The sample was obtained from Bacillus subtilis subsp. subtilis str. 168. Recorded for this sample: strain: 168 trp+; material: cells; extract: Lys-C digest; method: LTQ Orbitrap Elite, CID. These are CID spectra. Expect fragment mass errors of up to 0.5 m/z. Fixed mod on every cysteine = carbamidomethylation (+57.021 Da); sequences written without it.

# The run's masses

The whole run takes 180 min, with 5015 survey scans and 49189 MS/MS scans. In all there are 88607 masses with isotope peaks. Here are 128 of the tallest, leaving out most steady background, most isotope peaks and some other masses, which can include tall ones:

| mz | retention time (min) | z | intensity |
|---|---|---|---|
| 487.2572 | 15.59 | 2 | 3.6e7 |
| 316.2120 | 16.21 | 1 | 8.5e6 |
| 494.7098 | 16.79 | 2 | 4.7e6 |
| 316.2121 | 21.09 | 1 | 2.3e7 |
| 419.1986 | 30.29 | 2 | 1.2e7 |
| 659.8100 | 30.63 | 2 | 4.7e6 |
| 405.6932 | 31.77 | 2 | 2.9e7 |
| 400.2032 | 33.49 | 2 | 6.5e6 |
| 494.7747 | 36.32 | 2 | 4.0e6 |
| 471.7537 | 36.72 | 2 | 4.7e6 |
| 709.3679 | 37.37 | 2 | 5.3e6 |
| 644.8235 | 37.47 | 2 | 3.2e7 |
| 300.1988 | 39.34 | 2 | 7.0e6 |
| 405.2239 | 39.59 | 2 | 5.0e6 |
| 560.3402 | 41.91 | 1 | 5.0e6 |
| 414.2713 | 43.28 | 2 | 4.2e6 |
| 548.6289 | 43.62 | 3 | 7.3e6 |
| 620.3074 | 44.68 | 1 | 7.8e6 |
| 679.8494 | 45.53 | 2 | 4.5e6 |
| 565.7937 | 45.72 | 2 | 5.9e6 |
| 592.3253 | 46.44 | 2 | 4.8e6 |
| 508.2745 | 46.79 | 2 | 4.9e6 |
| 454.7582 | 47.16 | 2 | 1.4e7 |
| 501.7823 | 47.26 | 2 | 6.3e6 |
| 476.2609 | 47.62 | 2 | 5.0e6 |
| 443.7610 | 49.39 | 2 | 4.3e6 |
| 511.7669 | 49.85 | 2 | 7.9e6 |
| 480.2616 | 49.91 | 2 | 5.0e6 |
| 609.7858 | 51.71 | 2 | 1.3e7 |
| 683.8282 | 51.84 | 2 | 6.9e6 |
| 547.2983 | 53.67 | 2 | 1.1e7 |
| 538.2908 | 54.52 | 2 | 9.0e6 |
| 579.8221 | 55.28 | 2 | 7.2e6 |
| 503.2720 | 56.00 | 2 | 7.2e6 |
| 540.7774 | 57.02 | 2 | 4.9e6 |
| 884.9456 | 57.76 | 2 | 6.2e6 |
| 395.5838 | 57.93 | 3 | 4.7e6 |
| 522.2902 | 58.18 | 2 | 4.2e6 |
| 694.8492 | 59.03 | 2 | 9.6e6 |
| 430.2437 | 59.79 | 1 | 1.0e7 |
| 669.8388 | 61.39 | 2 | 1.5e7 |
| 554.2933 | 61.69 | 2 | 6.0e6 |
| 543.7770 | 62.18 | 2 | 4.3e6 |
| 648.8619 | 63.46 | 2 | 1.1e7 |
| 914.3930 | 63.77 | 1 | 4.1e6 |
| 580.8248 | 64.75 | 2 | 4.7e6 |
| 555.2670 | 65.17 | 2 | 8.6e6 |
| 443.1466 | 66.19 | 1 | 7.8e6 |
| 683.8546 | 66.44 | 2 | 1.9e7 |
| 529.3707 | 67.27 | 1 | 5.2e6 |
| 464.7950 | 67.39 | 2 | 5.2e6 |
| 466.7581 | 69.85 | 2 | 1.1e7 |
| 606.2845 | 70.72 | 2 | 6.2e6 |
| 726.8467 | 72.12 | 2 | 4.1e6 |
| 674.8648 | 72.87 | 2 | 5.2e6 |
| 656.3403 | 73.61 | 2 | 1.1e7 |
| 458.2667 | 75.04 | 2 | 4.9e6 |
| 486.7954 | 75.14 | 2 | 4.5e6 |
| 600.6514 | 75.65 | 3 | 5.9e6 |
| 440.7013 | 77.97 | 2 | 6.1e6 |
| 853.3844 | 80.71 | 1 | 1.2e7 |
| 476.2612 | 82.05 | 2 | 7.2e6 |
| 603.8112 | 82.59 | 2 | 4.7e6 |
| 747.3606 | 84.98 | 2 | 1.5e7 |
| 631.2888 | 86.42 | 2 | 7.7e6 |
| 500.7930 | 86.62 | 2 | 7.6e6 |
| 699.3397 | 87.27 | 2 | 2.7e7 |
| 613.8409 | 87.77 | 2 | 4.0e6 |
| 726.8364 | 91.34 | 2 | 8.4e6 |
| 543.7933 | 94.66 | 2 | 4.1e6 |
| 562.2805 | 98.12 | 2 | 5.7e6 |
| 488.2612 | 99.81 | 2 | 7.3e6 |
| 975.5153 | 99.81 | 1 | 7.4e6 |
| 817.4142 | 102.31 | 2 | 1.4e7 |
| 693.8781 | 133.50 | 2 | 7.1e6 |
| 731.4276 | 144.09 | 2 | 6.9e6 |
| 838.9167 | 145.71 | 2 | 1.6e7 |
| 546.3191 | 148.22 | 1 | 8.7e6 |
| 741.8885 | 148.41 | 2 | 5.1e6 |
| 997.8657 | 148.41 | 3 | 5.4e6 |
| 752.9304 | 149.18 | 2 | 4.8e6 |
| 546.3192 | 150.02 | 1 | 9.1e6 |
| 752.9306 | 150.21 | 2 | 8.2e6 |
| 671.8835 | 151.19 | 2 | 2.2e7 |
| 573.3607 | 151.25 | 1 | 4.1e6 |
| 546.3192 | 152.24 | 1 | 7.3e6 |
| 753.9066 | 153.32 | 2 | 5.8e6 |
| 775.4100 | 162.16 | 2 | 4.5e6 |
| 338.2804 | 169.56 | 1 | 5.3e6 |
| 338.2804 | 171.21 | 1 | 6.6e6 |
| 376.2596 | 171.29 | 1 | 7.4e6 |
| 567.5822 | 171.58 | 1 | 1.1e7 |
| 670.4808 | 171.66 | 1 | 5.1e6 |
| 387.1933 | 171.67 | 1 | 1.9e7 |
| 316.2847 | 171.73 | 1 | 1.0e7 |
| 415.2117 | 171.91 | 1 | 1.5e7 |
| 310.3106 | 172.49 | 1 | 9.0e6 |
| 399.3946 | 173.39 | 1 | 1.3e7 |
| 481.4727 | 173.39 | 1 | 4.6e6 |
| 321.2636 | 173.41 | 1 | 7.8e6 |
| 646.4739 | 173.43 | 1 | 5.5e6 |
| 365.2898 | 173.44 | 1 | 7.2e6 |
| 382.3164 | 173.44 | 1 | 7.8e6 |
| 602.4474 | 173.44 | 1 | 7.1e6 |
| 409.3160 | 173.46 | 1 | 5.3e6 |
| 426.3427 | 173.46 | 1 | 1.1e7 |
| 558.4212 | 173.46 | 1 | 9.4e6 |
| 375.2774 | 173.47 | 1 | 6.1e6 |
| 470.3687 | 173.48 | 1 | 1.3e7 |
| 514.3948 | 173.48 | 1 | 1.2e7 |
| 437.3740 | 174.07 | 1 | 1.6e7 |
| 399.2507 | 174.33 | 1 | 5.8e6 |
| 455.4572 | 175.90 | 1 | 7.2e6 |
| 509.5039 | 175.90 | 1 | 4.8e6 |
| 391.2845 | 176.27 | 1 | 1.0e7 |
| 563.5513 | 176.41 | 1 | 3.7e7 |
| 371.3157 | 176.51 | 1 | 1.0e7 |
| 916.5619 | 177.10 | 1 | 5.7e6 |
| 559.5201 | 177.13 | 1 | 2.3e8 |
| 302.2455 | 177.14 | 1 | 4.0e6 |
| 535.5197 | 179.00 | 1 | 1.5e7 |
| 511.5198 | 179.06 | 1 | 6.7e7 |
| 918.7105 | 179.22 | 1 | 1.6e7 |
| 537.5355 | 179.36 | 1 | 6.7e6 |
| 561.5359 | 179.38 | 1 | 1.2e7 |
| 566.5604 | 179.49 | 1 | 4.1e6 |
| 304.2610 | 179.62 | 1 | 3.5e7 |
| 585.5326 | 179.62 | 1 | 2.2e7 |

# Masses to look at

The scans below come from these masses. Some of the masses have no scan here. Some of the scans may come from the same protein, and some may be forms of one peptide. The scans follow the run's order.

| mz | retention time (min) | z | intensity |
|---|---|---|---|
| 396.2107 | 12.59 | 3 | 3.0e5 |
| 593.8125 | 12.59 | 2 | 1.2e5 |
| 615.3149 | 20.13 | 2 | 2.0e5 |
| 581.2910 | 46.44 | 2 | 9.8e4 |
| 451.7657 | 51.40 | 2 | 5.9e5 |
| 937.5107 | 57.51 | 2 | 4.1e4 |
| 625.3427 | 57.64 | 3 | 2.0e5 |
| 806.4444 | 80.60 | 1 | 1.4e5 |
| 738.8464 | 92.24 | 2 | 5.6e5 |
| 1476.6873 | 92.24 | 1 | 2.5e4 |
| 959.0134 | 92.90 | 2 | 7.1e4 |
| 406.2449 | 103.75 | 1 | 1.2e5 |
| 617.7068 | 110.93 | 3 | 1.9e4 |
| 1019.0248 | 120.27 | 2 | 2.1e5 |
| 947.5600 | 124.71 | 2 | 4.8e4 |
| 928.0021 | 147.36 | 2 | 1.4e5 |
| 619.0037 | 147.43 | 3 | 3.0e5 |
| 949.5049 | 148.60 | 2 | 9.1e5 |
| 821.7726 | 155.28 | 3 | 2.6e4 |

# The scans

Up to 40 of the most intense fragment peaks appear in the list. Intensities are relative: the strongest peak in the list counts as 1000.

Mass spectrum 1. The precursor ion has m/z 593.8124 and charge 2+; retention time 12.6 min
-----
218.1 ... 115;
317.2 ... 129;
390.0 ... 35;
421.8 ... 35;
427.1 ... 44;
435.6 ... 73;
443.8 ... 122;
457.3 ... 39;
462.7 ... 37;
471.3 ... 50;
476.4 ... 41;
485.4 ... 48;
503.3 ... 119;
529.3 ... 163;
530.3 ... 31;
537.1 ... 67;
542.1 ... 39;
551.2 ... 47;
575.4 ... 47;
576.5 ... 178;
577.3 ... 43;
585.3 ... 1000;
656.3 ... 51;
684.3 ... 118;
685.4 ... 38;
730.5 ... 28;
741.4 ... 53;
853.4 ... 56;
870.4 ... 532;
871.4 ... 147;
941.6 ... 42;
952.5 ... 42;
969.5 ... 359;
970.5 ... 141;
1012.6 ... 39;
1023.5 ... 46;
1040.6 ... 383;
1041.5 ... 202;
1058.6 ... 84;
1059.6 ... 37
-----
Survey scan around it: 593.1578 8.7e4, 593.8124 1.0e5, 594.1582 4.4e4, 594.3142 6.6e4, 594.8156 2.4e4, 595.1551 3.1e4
Possible sequences:
- NGERQVGEVAK (99%)
Source protein: Chaperone protein DnaK (dnaK, P17820)
Peaks accounted for: 870.4: b8; 1040.6: b10; 969.5: b9; 1041.5: b10 13C; 871.4: b8 13C; 970.5: b9 13C; 317.2: y3; 443.8: y8++; 503.3: y5; 684.3: b6; 218.1: y2; 853.4: b8-NH3; 741.4: b7; 656.3: a6; 1023.5: b10-NH3; 952.5: b9-NH3; 941.6: a9; 457.3: b4; 1012.6: a10; 685.4: b6 13C; 730.5: y7

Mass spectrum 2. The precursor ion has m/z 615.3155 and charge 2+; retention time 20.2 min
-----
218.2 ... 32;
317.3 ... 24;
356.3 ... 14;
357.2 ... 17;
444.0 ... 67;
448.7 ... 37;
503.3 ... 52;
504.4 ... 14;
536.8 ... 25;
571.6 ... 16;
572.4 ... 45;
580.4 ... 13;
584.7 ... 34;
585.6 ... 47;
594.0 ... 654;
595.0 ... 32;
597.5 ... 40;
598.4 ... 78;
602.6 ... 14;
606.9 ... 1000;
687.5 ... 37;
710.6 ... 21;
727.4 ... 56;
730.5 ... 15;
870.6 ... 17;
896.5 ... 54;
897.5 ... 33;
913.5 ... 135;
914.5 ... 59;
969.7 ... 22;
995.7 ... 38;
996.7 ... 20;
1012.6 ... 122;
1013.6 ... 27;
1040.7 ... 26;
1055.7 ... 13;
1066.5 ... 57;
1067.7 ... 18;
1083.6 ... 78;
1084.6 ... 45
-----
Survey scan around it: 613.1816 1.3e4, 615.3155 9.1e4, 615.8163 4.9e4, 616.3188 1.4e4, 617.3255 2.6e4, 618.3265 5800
Relative to scan 1, the neutral mass is about 43.01 Da heavier. The peaks in common include that scan's y2, y3, y5 and y8++. Moved by the same mass: that scan's b6 to 727.4, b8 to 913.5, b9 to 1012.6, b10 to 1083.6.
Possible sequences:
- [+43.0058]-NGERQVGEVAK (85%)
- anything else (15%)
Source protein: Chaperone protein DnaK (dnaK, P17820)
Peaks accounted for: 913.5: b8; 1012.6: b9; 1083.6: b10; 444.0: y8++; 914.5: b8 13C; 1066.5: b10-NH3; 727.4: b6; 896.5: b8-NH3; 503.3: y5; 1084.6: b10 13C; 897.5: b8-NH3 13C; 218.2: y2; 1013.6: b9 13C; 536.8: y10++; 317.3: y3; 1067.7: b10-NH3 13C; 504.4: y5 13C

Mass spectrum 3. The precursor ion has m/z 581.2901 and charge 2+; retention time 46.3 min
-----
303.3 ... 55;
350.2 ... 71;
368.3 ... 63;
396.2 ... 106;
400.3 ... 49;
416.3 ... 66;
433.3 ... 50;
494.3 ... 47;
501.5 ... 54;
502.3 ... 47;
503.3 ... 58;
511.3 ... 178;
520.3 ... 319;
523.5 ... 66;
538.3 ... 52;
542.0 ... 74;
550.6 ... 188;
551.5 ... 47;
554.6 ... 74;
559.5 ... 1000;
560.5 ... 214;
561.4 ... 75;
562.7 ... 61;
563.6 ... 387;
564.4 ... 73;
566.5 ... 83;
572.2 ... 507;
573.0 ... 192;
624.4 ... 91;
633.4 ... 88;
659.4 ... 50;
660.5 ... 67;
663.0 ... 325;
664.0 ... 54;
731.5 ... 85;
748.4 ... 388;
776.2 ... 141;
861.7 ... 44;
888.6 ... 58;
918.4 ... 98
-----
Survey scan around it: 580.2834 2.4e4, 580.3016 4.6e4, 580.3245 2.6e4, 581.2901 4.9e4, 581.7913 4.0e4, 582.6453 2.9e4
Possible sequences:
- ENGIDLSK[+43.0058]DK (85%)
- anything else (15%)
Source protein: Chaperone protein DnaK (dnaK, P17820)
Peaks accounted for: 572.2: p-H2O++; 748.4: y6; 520.3: y4; 511.3: b5-H2O; 396.2: b4-H2O; 918.4: y8; 624.4: b6-H2O; 633.4: y5; 731.5: y6-NH3; 416.3: y3-NH3; 503.3: y4-NH3; 433.3: y3; 861.7: y7

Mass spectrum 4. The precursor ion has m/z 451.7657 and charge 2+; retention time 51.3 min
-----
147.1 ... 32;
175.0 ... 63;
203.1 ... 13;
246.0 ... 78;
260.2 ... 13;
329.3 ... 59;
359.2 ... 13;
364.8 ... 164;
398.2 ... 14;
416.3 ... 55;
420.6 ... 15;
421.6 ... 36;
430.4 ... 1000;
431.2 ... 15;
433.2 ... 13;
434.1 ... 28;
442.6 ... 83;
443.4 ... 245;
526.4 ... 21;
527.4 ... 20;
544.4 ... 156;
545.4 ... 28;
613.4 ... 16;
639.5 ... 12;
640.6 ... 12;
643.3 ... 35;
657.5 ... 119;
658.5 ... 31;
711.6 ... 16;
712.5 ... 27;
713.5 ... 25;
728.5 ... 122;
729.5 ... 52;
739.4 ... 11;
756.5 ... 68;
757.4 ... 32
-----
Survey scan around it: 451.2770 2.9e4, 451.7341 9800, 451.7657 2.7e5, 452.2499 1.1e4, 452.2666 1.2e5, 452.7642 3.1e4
Possible sequences:
- [+43.0058]-MALQRLK (90%)
Source protein: Chaperone protein DnaK (dnaK, P17820)
Peaks accounted for: 364.8: y6++; 544.4: y4; 728.5: y6; 657.5: y5; 442.6: p-H2O++; 246.0: b2; 756.5: b6; 175.0: b1; 329.3: y5++; 416.3: y3; 729.5: y6 13C; 643.3: b5; 757.4: b6 13C; 658.5: y5 13C; 545.4: y4 13C; 526.4: y4-H2O; 260.2: y2

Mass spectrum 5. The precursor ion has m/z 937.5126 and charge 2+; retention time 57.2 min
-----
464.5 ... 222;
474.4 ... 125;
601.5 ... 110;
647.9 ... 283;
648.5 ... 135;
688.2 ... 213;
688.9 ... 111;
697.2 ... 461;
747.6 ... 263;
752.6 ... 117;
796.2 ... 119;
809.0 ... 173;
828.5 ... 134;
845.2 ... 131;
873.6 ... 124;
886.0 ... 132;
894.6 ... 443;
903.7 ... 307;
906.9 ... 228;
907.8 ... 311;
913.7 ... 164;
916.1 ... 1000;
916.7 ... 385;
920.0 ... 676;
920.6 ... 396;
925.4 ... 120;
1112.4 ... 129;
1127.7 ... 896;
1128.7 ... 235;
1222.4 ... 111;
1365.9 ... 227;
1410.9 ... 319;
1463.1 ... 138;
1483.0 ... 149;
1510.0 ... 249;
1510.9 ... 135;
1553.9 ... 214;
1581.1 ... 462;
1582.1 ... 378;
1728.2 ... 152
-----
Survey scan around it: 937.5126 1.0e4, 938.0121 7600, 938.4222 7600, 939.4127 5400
Possible sequences:
- VIANAEGNRTTPSVVAFK (90%)
Source protein: Chaperone protein DnaK (dnaK, P17820)
Peaks accounted for: 1127.7: b11; 1581.1: b16; 1582.1: b16 13C; 1410.9: b14; 747.6: y7; 1510.0: b15; 1128.7: b11 13C; 464.5: y4; 1728.2: b17; 1510.9: b15 13C; 796.2: y15++; 752.6: b8-NH3; 601.5: y11-H2O++

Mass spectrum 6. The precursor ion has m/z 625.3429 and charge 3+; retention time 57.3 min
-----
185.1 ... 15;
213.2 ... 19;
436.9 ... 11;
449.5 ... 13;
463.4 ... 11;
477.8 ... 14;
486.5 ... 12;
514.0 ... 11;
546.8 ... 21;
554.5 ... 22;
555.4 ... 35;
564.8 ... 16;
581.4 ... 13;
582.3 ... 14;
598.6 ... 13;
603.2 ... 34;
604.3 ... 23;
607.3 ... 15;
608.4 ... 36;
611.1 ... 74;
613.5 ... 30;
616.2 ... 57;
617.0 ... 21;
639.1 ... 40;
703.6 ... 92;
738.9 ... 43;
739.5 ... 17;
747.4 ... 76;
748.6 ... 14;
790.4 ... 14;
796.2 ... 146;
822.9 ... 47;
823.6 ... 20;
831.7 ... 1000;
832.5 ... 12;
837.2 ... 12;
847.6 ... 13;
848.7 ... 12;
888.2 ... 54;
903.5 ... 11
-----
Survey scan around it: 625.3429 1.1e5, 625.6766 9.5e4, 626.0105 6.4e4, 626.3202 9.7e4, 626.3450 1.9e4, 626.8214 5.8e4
Possible sequences:
- VIANAEGNRTTPSVVAFK (99%)
Source protein: Chaperone protein DnaK (dnaK, P17820)
Peaks accounted for: 831.7: y16++; 796.2: y15++; 703.6: y13++; 747.4: y7; 888.2: y17++; 738.9: y14++; 639.1: y12++; 555.4: b11-H2O++; 748.6: y7 13C

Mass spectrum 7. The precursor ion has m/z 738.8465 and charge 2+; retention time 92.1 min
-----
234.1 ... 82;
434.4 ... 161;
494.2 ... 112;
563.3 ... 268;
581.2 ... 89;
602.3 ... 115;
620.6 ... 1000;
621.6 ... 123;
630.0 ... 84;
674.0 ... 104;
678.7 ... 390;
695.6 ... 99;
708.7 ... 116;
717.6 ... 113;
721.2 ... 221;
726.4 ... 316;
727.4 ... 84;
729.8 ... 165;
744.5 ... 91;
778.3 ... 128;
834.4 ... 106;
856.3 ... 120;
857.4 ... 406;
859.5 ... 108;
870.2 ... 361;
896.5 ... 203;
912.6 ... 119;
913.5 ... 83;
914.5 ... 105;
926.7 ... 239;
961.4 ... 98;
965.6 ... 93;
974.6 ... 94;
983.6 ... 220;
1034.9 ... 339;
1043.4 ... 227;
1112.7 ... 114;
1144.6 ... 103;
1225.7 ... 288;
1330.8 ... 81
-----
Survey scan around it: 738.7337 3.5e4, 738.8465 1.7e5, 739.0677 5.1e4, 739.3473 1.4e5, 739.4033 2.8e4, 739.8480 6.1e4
Possible sequences:
- [+43.0058]-SYAESYLGETVSK (90%)
Source protein: Chaperone protein DnaK (dnaK, P17820)
Peaks accounted for: 620.6: y6; 857.4: b7; 1225.7: b11-H2O; 563.3: b5-H2O or y5; 1043.4: b9; 983.6: y9; 896.5: y8; 729.8: p-H2O++; 434.4: y4; 621.6: y6 13C; 602.3: y6-H2O; 1112.7: y10; 494.2: b4; 914.5: b8; 674.0: y12++; 1144.6: b10; 965.6: y9-H2O; 744.5: b6; 581.2: b5; 234.1: y2; 1330.8: b12

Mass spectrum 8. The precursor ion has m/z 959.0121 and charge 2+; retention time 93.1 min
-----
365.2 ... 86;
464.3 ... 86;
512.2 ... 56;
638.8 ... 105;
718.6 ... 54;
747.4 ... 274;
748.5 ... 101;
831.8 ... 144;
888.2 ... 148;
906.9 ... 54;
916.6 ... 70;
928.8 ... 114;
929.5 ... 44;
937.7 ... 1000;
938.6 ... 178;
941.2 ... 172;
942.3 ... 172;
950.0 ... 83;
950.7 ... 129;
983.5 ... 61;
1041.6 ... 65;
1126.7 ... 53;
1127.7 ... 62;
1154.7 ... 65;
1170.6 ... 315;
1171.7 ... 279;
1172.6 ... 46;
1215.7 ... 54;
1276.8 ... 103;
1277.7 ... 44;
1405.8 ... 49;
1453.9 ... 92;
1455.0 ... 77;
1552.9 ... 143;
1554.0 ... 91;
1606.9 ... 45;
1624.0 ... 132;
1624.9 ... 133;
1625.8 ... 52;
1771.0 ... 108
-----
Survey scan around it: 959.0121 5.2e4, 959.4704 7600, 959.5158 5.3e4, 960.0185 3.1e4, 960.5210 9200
Compared with scan 5, the neutral mass is about 43.00 Da heavier. Shared peaks include scan 5's y4 and y7. Shifted by that mass: scan 5's b11 to 1170.6, b14 to 1453.9, b15 to 1552.9, b16 to 1624.0, b17 to 1771.0.
Possible sequences:
- [+43.0058]-VIANAEGNRTTPSVVAFK (90%)
Source protein: Chaperone protein DnaK (dnaK, P17820)
Peaks accounted for: 1170.6: b11; 1171.7: b11 13C; 747.4: y7; 888.2: y17++; 831.8: y16++; 1552.9: b15; 1624.9: b16 13C; 1624.0: b16; 1771.0: b17; 638.8: y12++; 1276.8: y12; 748.5: y7 13C; 1453.9: b14; 1554.0: b15 13C; 365.2: y3; 464.3: y4; 950.0: p-H2O++; 1455.0: b14 13C; 1041.6: a10; 512.2: b5; 1405.8: y13; 1606.9: b16-NH3; 1277.7: y12 13C

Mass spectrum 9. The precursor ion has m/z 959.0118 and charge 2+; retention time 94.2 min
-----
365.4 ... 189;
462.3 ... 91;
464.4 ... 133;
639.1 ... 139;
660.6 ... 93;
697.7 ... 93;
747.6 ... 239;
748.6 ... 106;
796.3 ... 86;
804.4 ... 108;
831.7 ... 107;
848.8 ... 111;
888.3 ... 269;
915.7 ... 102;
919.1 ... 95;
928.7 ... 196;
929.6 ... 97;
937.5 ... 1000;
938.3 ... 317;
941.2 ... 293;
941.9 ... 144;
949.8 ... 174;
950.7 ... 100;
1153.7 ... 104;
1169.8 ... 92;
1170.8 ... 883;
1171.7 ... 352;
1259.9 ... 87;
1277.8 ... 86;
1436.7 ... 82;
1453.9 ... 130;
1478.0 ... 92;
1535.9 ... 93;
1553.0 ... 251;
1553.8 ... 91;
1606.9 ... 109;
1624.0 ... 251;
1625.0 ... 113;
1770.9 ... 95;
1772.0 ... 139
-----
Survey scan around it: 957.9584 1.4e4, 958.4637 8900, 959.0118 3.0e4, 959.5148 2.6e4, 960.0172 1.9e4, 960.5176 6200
Same precursor as scan 8. Shared peaks include that scan's b14, b15, b16, y3, y4, y7, y12++ and y17++.
Possible sequences:
- [+43.0058]-VIANAEGNRTTPSVVAFK (90%)
Source protein: Chaperone protein DnaK (dnaK, P17820)
Peaks accounted for: 1170.8: b11; 1171.7: b11 13C; 888.3: y17++; 1553.0: b15; 1624.0: b16; 747.6: y7; 365.4: y3; 949.8: y9; 639.1: y12++; 464.4: y4; 1453.9: b14; 1625.0: b16 13C; 848.8: y8; 1606.9: b16-NH3; 831.7: y16++ or y8-NH3; 748.6: y7 13C; 1153.7: b11-NH3; 950.7: y9 13C; 1535.9: b15-NH3; 1553.8: b15 13C; 1259.9: y12-NH3; 796.3: y15++

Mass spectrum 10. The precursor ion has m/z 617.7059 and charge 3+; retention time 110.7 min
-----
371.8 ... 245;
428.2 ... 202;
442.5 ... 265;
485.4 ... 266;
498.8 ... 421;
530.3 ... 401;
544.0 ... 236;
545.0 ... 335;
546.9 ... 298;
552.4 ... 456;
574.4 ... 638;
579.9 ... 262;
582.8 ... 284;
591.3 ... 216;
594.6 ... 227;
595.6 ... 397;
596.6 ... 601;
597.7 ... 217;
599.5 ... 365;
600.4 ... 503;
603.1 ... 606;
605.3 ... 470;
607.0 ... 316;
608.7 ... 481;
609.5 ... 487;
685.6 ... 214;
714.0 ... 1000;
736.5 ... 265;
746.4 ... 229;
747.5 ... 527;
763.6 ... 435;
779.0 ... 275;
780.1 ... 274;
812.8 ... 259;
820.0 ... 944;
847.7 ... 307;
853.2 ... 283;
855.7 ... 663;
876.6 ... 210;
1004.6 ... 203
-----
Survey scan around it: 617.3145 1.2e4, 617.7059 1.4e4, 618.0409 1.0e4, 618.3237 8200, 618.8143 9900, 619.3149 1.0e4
Possible sequences:
- VILVGGSTRIPAVQEAIK (99%)
Source protein: Chaperone protein DnaK (dnaK, P17820)
Peaks accounted for: 714.0: y14++; 820.0: y16++; 855.7: y8; 763.6: y15++; 498.8: b10++; 582.8: b12++; 853.2: b17++; 442.5: b9++; 685.6: y13++; 876.6: y17++; 428.2: y8++

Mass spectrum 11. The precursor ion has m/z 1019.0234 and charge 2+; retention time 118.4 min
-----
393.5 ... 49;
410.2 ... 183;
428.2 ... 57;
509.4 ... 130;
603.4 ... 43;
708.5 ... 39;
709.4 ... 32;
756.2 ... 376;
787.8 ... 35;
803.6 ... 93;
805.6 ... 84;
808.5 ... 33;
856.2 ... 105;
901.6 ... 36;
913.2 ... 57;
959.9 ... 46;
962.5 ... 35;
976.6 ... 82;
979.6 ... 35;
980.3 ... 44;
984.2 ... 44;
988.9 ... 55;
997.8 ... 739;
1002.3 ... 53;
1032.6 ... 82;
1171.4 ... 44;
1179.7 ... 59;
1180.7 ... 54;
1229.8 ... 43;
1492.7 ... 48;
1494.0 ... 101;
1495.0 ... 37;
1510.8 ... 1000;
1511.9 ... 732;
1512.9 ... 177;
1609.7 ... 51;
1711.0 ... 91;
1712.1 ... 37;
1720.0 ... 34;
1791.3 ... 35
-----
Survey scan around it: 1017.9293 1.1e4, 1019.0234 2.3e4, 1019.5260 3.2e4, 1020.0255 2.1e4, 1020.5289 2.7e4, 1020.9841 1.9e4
Possible sequences:
- [+43.0058]-AVITVPAYFNDAERQATK (40%)
- anything else (60%)
Source protein: Chaperone protein DnaK (dnaK, P17820), if the peptide is right
Peaks accounted for: 1510.8: y13; 1511.9: y13 13C; 756.2: y13++; 410.2: b4-H2O; 509.4: b5-H2O; 856.2: y15++; 1494.0: y13-NH3; 803.6: y7; 1711.0: y15; 805.6: y14++; 1032.6: y9; 1179.7: y10; 428.2: b4; 1180.7: y10 13C; 1609.7: y14; 1492.7: y13-H2O; 603.4: y5; 1712.1: y15 13C; 1495.0: y13-NH3 13C; 901.6: y8-NH3

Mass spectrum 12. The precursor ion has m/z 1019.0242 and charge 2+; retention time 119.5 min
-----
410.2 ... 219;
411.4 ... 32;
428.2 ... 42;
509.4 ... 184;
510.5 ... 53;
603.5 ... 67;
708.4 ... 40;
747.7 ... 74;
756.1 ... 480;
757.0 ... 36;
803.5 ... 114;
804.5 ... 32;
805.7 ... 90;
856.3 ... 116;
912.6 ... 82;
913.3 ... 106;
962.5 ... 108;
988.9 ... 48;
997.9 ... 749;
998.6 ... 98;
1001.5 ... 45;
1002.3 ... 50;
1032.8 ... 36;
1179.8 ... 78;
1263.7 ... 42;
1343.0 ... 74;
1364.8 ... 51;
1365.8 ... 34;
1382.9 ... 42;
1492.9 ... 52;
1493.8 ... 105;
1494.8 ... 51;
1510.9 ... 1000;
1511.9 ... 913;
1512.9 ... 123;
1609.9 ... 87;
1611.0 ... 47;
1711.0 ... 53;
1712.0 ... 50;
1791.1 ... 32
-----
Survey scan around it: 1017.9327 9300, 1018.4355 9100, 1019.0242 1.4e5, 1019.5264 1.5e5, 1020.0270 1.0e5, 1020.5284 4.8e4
Possible sequences:
- [+43.0058]-AVITVPAYFNDAERQATK (85%)
- anything else (15%)
Source protein: Chaperone protein DnaK (dnaK, P17820)
Peaks accounted for: 1510.9: y13; 1511.9: y13 13C; 756.1: y13++; 509.4: b5-H2O; 856.3: y15++; 803.5: y7; 962.5: y17++; 1493.8: y13-NH3; 805.7: y14++; 1609.9: y14; 912.6: y16++; 1179.8: y10; 603.5: y5; 1711.0: y15; 1492.9: y13-H2O; 1494.8: y13-NH3 13C; 1712.0: y15 13C; 1611.0: y14 13C; 1032.8: y9; 804.5: y7 13C

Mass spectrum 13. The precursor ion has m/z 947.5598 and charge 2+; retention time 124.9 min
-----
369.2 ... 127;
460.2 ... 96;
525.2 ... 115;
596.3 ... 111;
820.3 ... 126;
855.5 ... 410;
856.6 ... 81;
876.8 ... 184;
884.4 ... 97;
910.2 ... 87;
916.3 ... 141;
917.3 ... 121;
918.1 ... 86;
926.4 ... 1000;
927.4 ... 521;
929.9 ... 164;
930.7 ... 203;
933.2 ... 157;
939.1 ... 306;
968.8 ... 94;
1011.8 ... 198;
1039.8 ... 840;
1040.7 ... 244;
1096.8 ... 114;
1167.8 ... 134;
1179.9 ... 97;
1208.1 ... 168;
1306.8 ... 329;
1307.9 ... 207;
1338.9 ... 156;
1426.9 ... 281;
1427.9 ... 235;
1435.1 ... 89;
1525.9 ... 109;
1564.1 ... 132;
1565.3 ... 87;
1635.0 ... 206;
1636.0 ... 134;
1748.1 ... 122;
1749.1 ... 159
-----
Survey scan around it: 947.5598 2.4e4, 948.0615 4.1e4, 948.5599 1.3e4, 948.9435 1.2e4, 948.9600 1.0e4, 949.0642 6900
Against scan 10, the neutral mass is about 43.01 Da heavier. The peaks in common include scan 10's y8, y16++ and y17++.
Possible sequences:
- [+43.0058]-VILVGGSTRIPAVQEAIK (90%)
Source protein: Chaperone protein DnaK (dnaK, P17820)
Peaks accounted for: 926.4: b9; 1039.8: b10; 927.4: b9 13C; 855.5: y8; 1306.8: b13; 1426.9: y14; 1040.7: b10 13C; 1427.9: y14 13C; 1307.9: b13 13C; 1635.0: b16; 1011.8: a10; 876.8: y17++; 1749.1: b17 13C; 1636.0: b16 13C; 1564.1: b15; 369.2: b3; 820.3: y16++; 1748.1: b17; 525.2: b5; 1525.9: y15; 1179.9: a12; 460.2: y4; 968.8: y9; 1435.1: b14; 856.6: y8 13C

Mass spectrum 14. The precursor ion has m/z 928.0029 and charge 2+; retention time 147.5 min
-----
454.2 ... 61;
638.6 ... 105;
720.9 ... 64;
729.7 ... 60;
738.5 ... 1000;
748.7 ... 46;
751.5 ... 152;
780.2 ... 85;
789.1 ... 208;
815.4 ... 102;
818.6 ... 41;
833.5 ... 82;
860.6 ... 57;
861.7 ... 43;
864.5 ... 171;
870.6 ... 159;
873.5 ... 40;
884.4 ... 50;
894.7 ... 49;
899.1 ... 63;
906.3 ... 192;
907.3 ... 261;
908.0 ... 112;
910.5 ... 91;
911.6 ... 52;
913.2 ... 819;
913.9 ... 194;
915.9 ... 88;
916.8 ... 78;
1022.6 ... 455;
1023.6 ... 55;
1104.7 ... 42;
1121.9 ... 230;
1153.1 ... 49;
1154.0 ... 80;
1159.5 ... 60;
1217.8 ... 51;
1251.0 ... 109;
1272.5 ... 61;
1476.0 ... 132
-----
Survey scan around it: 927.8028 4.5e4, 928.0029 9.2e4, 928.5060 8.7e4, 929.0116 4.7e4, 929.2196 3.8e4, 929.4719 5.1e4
Possible sequences:
- DYTPQEVSAIILQHLK (99%)
Source protein: Chaperone protein DnaK (dnaK, P17820)
Peaks accounted for: 738.5: y13++; 1022.6: y9; 1121.9: y10; 789.1: y14++; 864.5: y7; 870.6: y15++; 751.5: y6; 1476.0: y13; 1251.0: y11; 638.6: y5; 815.4: b7-H2O; 780.2: y14-H2O++; 833.5: b7; 1023.6: y9 13C; 1217.8: b11

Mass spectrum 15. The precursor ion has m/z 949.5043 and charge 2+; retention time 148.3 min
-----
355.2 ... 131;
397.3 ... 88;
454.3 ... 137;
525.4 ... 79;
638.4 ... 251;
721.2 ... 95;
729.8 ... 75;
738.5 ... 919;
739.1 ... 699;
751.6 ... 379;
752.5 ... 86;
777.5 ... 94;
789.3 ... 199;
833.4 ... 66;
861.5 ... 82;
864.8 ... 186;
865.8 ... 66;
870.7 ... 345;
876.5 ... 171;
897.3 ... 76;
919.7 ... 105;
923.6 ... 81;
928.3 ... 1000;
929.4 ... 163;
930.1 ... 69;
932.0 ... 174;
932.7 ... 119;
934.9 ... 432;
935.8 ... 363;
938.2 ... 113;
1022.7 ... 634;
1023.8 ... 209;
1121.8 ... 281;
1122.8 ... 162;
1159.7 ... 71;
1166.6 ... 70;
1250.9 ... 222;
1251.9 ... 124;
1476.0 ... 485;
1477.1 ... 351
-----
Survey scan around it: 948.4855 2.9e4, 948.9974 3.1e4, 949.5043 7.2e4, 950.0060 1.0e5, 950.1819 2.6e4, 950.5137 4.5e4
Against scan 14, the neutral mass is about 43.00 Da heavier. The peaks in common include scan 14's y7, y9, y10, y11, y13, y13++, y14++ and y15++. Shifted by that mass: scan 14's b7 to 876.5.
Possible sequences:
- [+43.0058]-DYTPQEVSAIILQHLK (80%)
- anything else (20%)
Source protein: Chaperone protein DnaK (dnaK, P17820), if the peptide is right
Peaks accounted for: 738.5: y13++; 1022.7: y9; 1476.0: y13; 751.6: y6; 1477.1: y13 13C; 870.7: y15++; 1121.8: y10; 638.4: y5; 1250.9: y11; 1023.8: y9 13C; 789.3: y14++; 864.8: y7; 876.5: b7; 1122.8: y10 13C; 1251.9: y11 13C; 777.5: b6; 397.3: y3; 752.5: y6 13C; 525.4: y4; 729.8: y13-H2O++; 865.8: y7 13C

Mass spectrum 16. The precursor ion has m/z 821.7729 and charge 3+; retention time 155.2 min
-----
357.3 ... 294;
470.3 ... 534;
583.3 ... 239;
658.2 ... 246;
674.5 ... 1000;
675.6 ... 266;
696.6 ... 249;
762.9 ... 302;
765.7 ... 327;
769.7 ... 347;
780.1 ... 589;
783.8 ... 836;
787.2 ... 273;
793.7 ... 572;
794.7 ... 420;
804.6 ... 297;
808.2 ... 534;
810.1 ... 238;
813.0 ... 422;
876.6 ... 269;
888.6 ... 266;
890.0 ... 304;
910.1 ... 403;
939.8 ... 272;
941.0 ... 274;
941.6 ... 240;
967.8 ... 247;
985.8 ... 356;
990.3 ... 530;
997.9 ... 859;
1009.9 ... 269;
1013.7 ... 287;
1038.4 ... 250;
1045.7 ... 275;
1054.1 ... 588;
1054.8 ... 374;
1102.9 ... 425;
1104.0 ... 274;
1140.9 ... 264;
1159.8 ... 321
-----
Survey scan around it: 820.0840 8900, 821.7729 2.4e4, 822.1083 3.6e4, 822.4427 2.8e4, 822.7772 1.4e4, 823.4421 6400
Possible sequences:
- [+43.0058]-DVVLLDVTPLSLGIETM[+15.9949]GGVFTK (40%)
- anything else (60%)
Source protein: Chaperone protein DnaK (dnaK, P17820), if the peptide is right
Peaks accounted for: 674.5: b13-H2O++; 997.9: y19++; 783.8: y15++; 1054.1: y20++; 470.3: b4; 985.8: b19++; 804.6: b15++; 357.3: b3; 941.0: y18++; 583.3: b5

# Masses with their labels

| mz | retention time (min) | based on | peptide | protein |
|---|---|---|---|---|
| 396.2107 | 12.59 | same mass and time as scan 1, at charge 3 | NGERQVGEVAK | dnaK |
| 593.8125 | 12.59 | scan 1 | NGERQVGEVAK | dnaK |
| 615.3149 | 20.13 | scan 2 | [+43.0058]-NGERQVGEVAK | dnaK |
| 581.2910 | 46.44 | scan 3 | ENGIDLSK[+43.0058]DK | dnaK |
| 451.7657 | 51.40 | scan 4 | [+43.0058]-MALQRLK | dnaK |
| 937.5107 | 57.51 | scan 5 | VIANAEGNRTTPSVVAFK | dnaK |
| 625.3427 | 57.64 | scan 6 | VIANAEGNRTTPSVVAFK | dnaK |
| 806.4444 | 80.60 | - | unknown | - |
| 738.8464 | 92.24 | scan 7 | [+43.0058]-SYAESYLGETVSK | dnaK |
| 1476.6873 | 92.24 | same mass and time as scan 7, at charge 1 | [+43.0058]-SYAESYLGETVSK | dnaK |
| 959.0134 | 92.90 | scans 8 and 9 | [+43.0058]-VIANAEGNRTTPSVVAFK | dnaK |
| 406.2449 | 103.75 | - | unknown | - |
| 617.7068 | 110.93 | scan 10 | VILVGGSTRIPAVQEAIK | dnaK |
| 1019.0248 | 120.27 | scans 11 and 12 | [+43.0058]-AVITVPAYFNDAERQATK | dnaK |
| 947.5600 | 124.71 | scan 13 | [+43.0058]-VILVGGSTRIPAVQEAIK | dnaK |
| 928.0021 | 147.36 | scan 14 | DYTPQEVSAIILQHLK | dnaK |
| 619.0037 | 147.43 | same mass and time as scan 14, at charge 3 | DYTPQEVSAIILQHLK | dnaK |
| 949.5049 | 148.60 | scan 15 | [+43.0058]-DYTPQEVSAIILQHLK (uncertain) | dnaK, if the peptide is right |
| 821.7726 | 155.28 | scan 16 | [+43.0058]-DVVLLDVTPLSLGIETM[+15.9949]GGVFTK (only a guess) | dnaK, if the peptide is right |

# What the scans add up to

- Scans 1, 2, 3, 4, 5, 6, 7, 8, 9, 10, 12, 13 and 14: 8 peptides of Chaperone protein DnaK (dnaK, P17820). These scans cover residues 26-54, 83-129, 217-233 and 307-324 of its 611 residues. Scans 11, 15 and 16 may belong here too.